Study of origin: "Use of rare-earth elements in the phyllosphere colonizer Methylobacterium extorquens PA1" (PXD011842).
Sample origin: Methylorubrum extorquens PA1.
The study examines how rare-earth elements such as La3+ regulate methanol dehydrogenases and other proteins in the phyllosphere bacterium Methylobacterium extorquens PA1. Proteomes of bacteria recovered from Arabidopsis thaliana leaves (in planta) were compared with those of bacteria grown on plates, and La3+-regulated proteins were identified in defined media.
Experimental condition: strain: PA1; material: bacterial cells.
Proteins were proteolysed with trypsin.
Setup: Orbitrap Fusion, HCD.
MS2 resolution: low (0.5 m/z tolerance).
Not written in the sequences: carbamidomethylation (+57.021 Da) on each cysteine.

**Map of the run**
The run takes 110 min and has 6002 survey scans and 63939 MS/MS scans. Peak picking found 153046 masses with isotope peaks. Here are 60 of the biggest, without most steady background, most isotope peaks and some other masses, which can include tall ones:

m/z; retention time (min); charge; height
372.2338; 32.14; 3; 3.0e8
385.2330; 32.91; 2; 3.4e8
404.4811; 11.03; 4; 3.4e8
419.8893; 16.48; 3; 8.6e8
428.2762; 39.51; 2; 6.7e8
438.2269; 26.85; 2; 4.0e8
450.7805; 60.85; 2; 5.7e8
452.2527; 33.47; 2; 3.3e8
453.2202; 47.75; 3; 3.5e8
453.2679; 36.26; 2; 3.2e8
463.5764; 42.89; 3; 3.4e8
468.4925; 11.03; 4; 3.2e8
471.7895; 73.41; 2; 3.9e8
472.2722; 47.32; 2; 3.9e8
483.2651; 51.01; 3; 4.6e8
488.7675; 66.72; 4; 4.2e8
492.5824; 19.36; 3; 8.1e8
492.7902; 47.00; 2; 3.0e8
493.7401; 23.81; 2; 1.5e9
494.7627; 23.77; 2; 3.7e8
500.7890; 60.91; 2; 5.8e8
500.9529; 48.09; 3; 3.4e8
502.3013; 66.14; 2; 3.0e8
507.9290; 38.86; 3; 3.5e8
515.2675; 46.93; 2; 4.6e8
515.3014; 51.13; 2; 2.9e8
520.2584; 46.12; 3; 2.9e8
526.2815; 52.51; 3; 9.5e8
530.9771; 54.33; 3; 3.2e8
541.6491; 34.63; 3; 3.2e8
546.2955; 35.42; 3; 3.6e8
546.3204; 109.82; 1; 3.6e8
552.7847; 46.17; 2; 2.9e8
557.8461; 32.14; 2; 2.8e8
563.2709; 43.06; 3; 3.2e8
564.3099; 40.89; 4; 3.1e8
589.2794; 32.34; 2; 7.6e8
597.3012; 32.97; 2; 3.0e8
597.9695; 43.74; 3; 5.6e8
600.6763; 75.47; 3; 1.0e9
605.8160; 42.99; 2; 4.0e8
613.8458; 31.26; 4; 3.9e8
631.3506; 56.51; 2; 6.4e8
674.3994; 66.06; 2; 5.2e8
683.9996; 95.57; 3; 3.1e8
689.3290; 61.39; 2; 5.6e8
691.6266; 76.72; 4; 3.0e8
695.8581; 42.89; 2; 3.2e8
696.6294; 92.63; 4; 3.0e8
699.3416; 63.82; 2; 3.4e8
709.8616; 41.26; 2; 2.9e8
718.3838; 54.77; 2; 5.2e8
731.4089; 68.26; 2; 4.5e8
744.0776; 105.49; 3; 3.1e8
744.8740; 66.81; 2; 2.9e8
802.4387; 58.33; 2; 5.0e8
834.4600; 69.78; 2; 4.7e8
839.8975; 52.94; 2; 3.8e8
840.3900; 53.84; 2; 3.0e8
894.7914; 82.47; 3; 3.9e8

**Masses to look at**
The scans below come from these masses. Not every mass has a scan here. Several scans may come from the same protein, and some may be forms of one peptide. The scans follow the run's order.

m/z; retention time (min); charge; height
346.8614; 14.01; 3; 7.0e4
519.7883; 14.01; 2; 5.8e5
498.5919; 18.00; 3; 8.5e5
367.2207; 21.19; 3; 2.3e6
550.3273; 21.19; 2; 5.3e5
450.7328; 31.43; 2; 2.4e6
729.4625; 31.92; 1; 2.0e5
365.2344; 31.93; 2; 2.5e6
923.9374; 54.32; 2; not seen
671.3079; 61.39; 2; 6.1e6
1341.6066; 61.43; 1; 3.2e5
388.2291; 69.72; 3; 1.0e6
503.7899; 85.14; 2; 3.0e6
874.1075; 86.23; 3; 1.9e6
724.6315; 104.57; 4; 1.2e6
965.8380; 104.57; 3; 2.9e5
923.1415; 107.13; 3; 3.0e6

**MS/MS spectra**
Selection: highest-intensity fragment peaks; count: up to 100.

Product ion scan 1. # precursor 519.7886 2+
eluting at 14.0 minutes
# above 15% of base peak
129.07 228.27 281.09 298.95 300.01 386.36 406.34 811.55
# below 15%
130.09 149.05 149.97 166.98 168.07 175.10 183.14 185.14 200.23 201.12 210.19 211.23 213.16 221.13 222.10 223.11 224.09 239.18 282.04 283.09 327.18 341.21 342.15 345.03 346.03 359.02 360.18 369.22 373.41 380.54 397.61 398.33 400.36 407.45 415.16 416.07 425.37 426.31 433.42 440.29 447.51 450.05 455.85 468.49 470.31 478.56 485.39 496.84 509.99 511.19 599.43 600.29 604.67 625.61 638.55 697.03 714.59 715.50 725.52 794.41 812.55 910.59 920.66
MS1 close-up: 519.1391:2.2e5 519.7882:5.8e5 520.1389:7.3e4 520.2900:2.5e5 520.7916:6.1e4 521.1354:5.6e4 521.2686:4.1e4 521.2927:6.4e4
Ions assigned: [(175.10, "y1"), (200.23, "a2"), (210.19, "b2-H2O"), (228.27, "b2"), (386.36, "y3"), (406.34, "y7 2+"), (455.85, "y8 2+"), (485.39, "y4"), (599.43, "y5"), (600.29, "y5 isotope"), (714.59, "y6"), (715.50, "y6 isotope"), (811.55, "y7"), (812.55, "y7 isotope"), (910.59, "y8")]
ID: KVPDNVPNR (confidence 99%)
Protein: Lysine--tRNA ligase (lysS, A0A2N9AQG4, Methylorubrum extorquens)

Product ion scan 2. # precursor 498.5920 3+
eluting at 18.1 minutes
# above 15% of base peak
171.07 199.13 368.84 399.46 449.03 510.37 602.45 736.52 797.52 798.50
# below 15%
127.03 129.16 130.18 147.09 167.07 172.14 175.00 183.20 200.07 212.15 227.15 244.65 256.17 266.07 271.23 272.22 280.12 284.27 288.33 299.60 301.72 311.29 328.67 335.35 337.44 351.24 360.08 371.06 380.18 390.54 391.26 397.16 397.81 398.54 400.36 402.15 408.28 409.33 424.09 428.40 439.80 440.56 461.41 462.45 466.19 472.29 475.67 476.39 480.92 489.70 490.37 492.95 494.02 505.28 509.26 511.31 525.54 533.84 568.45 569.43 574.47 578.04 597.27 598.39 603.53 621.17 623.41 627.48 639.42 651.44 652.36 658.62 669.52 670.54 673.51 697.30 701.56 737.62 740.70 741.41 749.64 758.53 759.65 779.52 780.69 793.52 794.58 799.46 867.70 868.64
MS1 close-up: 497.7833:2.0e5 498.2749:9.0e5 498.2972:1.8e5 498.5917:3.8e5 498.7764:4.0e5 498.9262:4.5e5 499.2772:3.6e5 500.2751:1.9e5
Ions assigned: [(272.22, "y2"), (301.72, "b5 2+"), (351.24, "b6 2+"), (368.84, "y6 2+ or y10 3+"), (391.26, "b3"), (397.16, "y7 2+"), (510.37, "y4"), (511.31, "y4 isotope"), (602.45, "b5"), (603.53, "b5 isotope"), (639.42, "y5"), (651.44, "b12-H2O 2+"), (669.52, "y12 2+"), (701.56, "b6"), (736.52, "y6"), (737.62, "y6 isotope"), (758.53, "b7"), (759.65, "b7 isotope"), (793.52, "y7"), (794.58, "y7 isotope")]
ID: RYAPNVGPETHPR (confidence 99%)
Protein: Lysine--tRNA ligase (lysS, A0A2N9AQG4, Methylorubrum extorquens)

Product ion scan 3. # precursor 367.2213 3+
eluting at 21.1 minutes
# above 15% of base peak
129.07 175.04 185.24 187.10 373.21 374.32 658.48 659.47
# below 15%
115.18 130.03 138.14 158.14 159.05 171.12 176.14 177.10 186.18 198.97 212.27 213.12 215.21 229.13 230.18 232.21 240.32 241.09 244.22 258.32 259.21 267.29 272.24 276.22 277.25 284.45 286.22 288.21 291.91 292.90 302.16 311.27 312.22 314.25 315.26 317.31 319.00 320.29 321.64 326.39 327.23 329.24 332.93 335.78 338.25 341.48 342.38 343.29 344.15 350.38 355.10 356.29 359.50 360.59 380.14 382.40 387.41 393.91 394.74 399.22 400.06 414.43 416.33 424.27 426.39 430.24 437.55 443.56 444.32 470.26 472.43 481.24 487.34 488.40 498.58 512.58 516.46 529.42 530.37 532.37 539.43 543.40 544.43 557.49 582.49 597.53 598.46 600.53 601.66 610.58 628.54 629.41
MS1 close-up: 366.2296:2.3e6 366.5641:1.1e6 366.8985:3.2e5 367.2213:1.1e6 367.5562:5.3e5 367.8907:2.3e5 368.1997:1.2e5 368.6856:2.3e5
Ions assigned: [(175.04, "y1"), (185.24, "a2"), (213.12, "b2"), (272.24, "y5 2+"), (276.22, "y2"), (286.22, "a3"), (314.25, "b3"), (373.21, "y3"), (374.32, "y3 isotope"), (472.43, "y4"), (543.40, "y5"), (544.43, "y5 isotope"), (628.54, "b6"), (658.48, "y6")]
ID: VLTKDAVPTR (confidence 99%)
Protein: Lysine--tRNA ligase (lysS, A0A2N9AQG4, Methylorubrum extorquens)

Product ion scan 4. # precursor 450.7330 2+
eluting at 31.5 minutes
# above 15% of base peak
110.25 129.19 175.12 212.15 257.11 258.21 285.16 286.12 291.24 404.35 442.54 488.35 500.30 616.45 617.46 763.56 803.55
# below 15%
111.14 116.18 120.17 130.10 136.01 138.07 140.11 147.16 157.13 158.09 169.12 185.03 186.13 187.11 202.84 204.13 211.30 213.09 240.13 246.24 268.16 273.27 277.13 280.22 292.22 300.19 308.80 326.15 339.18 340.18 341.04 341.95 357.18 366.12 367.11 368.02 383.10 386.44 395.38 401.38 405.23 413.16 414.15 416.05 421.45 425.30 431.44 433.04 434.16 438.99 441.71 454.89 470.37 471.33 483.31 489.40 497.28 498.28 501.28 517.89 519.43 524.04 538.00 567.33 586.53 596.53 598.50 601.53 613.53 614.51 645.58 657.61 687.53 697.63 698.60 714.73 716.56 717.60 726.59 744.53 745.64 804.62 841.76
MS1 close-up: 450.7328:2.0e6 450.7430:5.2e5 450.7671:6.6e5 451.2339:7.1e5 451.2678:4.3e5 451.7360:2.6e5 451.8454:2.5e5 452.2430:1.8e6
Ions assigned: [(120.17, "immonium F"), (129.19, "y1-H2O"), (147.16, "y1"), (204.13, "y2"), (257.11, "a2"), (285.16, "b2"), (291.24, "y3"), (404.35, "y4"), (405.23, "y4 isotope"), (497.28, "b4"), (498.28, "b4 isotope"), (519.43, "y5"), (616.45, "y6"), (617.46, "y6 isotope"), (763.56, "y7")]
ID: HFPDLSGK (confidence 99%)
Protein: Lysine--tRNA ligase (lysS, A0A2N9AQG4, Methylorubrum extorquens)

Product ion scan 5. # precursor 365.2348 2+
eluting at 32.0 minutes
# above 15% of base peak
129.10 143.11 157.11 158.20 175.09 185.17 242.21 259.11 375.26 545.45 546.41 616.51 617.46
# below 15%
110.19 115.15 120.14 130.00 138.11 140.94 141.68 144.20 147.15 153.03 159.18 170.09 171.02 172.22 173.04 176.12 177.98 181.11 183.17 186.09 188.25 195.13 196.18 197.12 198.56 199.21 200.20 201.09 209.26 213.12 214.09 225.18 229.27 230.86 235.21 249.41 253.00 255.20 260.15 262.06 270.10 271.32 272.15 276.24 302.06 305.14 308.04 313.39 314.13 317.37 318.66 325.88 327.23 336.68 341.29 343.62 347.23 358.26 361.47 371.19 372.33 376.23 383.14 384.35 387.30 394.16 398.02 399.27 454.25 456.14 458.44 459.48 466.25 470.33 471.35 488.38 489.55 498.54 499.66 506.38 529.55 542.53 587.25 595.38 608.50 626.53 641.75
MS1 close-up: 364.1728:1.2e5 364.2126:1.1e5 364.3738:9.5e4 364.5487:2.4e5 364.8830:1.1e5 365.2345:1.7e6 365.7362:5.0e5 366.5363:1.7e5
Ions assigned: [(157.11, "a2 or y1-H2O"), (175.09, "y1"), (185.17, "b2"), (242.21, "b3"), (259.11, "y2-NH3"), (276.24, "y2"), (375.26, "y3"), (376.23, "y3 isotope"), (470.33, "y4-H2O"), (488.38, "y4"), (489.55, "y4 isotope"), (545.45, "y5"), (616.51, "y6")]
ID: LAGLVTR (confidence 99%)
Protein: Lysine--tRNA ligase (lysS, A0A2N9AQG4, Methylorubrum extorquens)

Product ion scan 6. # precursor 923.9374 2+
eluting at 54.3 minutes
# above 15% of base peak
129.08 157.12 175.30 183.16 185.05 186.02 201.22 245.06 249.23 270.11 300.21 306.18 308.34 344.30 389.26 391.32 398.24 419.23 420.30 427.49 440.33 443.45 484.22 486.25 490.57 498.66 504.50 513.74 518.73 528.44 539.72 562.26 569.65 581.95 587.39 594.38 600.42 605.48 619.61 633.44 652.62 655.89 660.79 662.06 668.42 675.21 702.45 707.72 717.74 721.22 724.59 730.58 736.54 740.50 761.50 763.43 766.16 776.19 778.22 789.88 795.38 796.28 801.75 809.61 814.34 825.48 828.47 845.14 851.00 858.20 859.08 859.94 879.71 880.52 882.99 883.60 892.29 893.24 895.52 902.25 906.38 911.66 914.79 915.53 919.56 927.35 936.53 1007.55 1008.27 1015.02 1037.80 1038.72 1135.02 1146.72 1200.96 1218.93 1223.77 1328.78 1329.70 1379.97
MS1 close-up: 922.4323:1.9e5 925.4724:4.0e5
Ions assigned: [(157.12, "y1-H2O"), (175.30, "y1"), (270.11, "y2-H2O"), (389.26, "b4 or y3"), (486.25, "y4-H2O"), (504.50, "y4 or y9 2+"), (619.61, "y5"), (845.14, "y14 2+"), (879.71, "y7"), (914.79, "precursor-H2O 2+"), (936.53, "y8"), (1007.55, "y9")]
ID: SATECYKAGIFDDTLR (confidence 99%)
Protein: Lysine--tRNA ligase (lysS, A0A2N9AQG4, Methylorubrum extorquens)

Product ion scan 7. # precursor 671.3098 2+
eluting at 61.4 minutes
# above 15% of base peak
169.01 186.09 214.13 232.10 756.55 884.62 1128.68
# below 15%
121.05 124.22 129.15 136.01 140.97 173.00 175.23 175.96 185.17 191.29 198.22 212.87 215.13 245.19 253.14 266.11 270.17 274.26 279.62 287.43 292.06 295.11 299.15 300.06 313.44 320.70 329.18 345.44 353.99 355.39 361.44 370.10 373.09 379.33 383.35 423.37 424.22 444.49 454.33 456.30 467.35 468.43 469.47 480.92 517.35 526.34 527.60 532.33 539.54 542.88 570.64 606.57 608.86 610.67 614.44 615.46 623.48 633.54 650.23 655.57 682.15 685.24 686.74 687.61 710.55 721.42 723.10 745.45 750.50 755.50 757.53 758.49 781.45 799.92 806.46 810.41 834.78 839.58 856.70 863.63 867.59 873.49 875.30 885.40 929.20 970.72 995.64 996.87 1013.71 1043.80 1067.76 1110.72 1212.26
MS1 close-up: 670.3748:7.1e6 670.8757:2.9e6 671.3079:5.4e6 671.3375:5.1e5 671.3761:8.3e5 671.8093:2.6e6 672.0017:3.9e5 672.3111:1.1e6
Ions assigned: [(136.01, "immonium Y"), (175.23, "y1"), (186.09, "a2"), (214.13, "b2"), (232.10, "y2"), (329.18, "b3"), (345.44, "y3"), (606.57, "y5"), (721.42, "y6"), (867.59, "y7-NH3"), (884.62, "y7"), (995.64, "y8-H2O"), (1013.71, "y8"), (1128.68, "y9")]
ID: NVDEYDNFLGR (confidence 99%)
Protein: Lysine--tRNA ligase (lysS, A0A2N9AQG4, Methylorubrum extorquens)

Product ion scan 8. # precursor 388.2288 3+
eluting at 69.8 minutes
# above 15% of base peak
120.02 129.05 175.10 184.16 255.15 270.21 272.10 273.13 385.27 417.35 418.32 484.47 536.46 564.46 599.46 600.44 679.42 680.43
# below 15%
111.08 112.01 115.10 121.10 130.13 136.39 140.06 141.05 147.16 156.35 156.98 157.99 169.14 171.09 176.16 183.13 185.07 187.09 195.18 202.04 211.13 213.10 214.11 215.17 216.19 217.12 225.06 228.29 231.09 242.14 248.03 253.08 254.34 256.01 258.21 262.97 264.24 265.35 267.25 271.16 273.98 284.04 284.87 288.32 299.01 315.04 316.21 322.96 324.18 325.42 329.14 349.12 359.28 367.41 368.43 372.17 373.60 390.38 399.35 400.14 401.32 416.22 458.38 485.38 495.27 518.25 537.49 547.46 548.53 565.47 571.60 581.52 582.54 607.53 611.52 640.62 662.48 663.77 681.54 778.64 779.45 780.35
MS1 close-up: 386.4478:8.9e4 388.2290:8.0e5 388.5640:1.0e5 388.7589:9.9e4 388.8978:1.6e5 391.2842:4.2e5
Ions assigned: [(120.02, "immonium F"), (129.05, "a1"), (175.10, "y1"), (255.15, "y2-NH3"), (270.21, "b2"), (272.10, "y2"), (385.27, "y3"), (417.35, "b3"), (484.47, "y4"), (485.38, "y4 isotope"), (564.46, "b4"), (599.46, "y5"), (679.42, "b5")]
ID: RLFFDVIPR (confidence 99%)
Protein: Lysine--tRNA ligase (lysS, A0A2N9AQG4, Methylorubrum extorquens)

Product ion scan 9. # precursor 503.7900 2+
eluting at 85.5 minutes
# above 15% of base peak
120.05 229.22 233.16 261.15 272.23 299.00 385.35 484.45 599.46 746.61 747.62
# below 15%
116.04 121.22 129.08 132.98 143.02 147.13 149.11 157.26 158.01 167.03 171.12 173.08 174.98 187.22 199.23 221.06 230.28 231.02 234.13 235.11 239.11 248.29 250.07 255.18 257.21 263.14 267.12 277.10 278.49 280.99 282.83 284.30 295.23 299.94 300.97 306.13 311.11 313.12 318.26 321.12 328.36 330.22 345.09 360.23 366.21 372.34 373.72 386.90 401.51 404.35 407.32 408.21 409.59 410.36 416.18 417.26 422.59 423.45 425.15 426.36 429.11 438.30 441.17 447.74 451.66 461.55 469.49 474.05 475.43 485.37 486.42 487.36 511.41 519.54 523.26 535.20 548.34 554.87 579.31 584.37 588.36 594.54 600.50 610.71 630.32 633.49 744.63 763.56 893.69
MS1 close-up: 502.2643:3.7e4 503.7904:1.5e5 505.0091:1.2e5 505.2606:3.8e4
Compared with scan 8, the neutral mass is about 156.10 Da lighter. Recurring here: scan 8's y1, y2, y3, y4 and y5. Shifted by that mass: that scan's b3 to 261.15 (b2 here), b5 to 523.26 (b4 here).
Ions assigned: [(120.05, "immonium F"), (174.98, "y1"), (233.16, "a2"), (255.18, "y2-NH3"), (261.15, "b2"), (272.23, "y2"), (385.35, "y3"), (484.45, "y4"), (485.37, "y4 isotope"), (523.26, "b4"), (599.46, "y5"), (600.50, "y5 isotope"), (746.61, "y6"), (747.62, "y6 isotope"), (893.69, "y7")]
ID: LFFDVIPR (confidence 99%)
Protein: Lysine--tRNA ligase (lysS, A0A2N9AQG4, Methylorubrum extorquens)

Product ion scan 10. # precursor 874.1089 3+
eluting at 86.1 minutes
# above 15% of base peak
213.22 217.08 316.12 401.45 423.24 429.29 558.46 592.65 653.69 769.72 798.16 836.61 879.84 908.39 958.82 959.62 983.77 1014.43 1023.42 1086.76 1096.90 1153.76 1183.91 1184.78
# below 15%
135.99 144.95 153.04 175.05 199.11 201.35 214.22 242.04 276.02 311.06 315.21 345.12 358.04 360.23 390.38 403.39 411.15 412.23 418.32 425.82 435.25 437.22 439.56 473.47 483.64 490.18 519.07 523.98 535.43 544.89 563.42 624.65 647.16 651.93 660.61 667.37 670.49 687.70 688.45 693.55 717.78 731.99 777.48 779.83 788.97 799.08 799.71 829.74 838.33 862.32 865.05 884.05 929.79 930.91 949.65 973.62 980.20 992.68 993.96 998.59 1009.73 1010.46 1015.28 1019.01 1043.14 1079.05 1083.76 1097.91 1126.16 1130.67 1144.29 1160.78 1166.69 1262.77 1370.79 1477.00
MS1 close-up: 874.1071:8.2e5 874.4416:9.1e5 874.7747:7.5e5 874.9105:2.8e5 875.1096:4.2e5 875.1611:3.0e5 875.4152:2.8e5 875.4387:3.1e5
Ions assigned: [(135.99, "immonium Y"), (175.05, "y1"), (199.11, "b2-H2O"), (217.08, "b2"), (316.12, "b3"), (345.12, "y3"), (390.38, "y7 2+"), (429.29, "b4"), (558.46, "b5-H2O"), (592.65, "y11 2+"), (769.72, "y15 2+"), (798.16, "y16 2+"), (836.61, "y8 or b16 2+"), (879.84, "y17 2+"), (884.05, "b17-H2O 2+"), (908.39, "y18 2+"), (949.65, "y9"), (958.82, "y19 2+"), (998.59, "a9"), (1023.42, "y20 2+"), (1083.76, "b10"), (1086.76, "y10"), (1096.90, "y21 2+"), (1144.29, "y22-H2O 2+"), (1166.69, "y11-NH3"), (1183.91, "y11"), (1184.78, "y11 isotope")]
ID: SEVLFETGYGPSGLPHIGTFGEVAR (confidence 99%)
Protein: Lysine--tRNA ligase (lysS, A0A2N9AQG4, Methylorubrum extorquens)

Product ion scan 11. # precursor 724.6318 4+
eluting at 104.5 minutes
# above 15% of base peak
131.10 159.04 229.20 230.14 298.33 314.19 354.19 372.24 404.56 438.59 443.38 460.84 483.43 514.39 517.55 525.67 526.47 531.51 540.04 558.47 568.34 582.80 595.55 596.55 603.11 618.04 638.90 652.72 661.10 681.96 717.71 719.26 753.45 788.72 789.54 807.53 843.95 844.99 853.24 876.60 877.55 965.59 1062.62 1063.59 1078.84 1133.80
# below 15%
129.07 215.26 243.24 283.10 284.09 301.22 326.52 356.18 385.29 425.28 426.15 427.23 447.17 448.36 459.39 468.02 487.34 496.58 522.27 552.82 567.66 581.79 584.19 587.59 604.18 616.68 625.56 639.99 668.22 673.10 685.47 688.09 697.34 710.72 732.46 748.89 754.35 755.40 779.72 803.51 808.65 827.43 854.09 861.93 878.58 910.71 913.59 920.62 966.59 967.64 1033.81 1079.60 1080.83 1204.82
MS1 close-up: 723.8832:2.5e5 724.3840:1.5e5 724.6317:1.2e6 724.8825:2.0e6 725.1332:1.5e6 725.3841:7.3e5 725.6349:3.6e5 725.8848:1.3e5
Ions assigned: [(483.43, "b9 2+"), (540.04, "b10 2+"), (596.55, "b11 2+"), (603.11, "y10 2+"), (661.10, "b12 2+"), (681.96, "y12 2+"), (717.71, "y13 2+"), (788.72, "y15 2+"), (853.24, "y16 2+"), (876.60, "y7"), (877.55, "y7 isotope"), (965.59, "b9"), (966.59, "b9 isotope"), (1062.62, "y8"), (1063.59, "y8 isotope"), (1204.82, "y10")]
ID: SAPLRLDPDILEAAASAAAWPFEEARK (confidence 99%)
Protein: Lysine--tRNA ligase (lysS, A0A2N9AQG4, Methylorubrum extorquens)

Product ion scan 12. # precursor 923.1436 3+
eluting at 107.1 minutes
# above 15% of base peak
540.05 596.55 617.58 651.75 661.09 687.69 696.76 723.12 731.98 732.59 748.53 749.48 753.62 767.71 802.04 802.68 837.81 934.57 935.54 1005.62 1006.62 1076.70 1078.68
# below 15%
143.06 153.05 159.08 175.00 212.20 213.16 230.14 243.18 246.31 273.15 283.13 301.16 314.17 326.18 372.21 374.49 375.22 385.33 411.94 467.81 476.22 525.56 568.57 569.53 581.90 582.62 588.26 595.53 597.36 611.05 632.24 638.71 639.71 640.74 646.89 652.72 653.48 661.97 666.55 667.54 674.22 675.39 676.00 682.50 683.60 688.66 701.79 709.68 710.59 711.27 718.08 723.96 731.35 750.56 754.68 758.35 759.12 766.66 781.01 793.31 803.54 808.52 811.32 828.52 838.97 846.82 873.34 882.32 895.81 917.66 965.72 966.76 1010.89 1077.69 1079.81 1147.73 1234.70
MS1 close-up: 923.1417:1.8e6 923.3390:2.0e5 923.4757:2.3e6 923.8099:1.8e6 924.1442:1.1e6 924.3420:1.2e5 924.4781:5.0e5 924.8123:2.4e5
Against scan 11, the neutral mass is about 128.09 Da lighter. The peaks in common include scan 11's b9, b10 2+, b11 2+ and b12 2+. Shifted by that mass: scan 11's y7 to 748.53 (y6 here), y8 to 934.57 (y7 here), y10 to 1076.70 (y9 here).
Ions assigned: [(246.31, "y2"), (525.56, "b5"), (540.05, "b10 2+"), (596.55, "b11 2+"), (661.09, "b12 2+"), (687.69, "b13-H2O 2+"), (696.76, "b13 2+"), (723.12, "b14-H2O 2+"), (731.98, "b14 2+"), (748.53, "y6"), (749.48, "y6 isotope"), (753.62, "b7"), (754.68, "b7 isotope"), (767.71, "b15 2+"), (802.04, "b16-H2O 2+"), (811.32, "b16 2+"), (837.81, "b17-H2O 2+"), (846.82, "b17 2+"), (882.32, "b18 2+"), (934.57, "y7"), (935.54, "y7 isotope"), (965.72, "b9"), (1005.62, "y8"), (1006.62, "y8 isotope"), (1010.89, "b20 2+"), (1076.70, "y9"), (1077.69, "y9 isotope"), (1078.68, "b10"), (1079.81, "b10 isotope"), (1147.73, "y10"), (1234.70, "y11")]
ID: SAPLRLDPDILEAAASAAAWPFEEAR (confidence 99%)
Protein: Lysine--tRNA ligase (lysS, A0A2N9AQG4, Methylorubrum extorquens)

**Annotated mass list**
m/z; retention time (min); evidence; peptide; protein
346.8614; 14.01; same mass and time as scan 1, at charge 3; KVPDNVPNR; lysS
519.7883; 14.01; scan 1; KVPDNVPNR; lysS
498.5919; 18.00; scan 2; RYAPNVGPETHPR; lysS
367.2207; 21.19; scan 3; VLTKDAVPTR; lysS
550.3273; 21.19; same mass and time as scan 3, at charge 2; VLTKDAVPTR; lysS
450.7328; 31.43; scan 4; HFPDLSGK; lysS
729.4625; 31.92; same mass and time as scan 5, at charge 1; LAGLVTR; lysS
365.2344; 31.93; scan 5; LAGLVTR; lysS
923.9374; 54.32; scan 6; SATECYKAGIFDDTLR; lysS
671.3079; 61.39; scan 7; NVDEYDNFLGR; lysS
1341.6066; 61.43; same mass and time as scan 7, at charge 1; NVDEYDNFLGR; lysS
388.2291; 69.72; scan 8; RLFFDVIPR; lysS
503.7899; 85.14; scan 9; LFFDVIPR; lysS
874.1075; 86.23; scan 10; SEVLFETGYGPSGLPHIGTFGEVAR; lysS
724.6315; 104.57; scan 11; SAPLRLDPDILEAAASAAAWPFEEARK; lysS
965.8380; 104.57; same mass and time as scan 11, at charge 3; SAPLRLDPDILEAAASAAAWPFEEARK; lysS
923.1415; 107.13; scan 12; SAPLRLDPDILEAAASAAAWPFEEAR; lysS

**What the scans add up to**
- Scans 1, 2, 3, 4, 5, 6, 7, 8, 9, 10, 11 and 12: 12 peptides of Lysine--tRNA ligase (lysS, A0A2N9AQG4, Methylorubrum extorquens). These scans cover residues 17-43, 54-78, 88-97, 110-118, 165-180, 349-368, 429-448 and 504-511 of its 582 residues.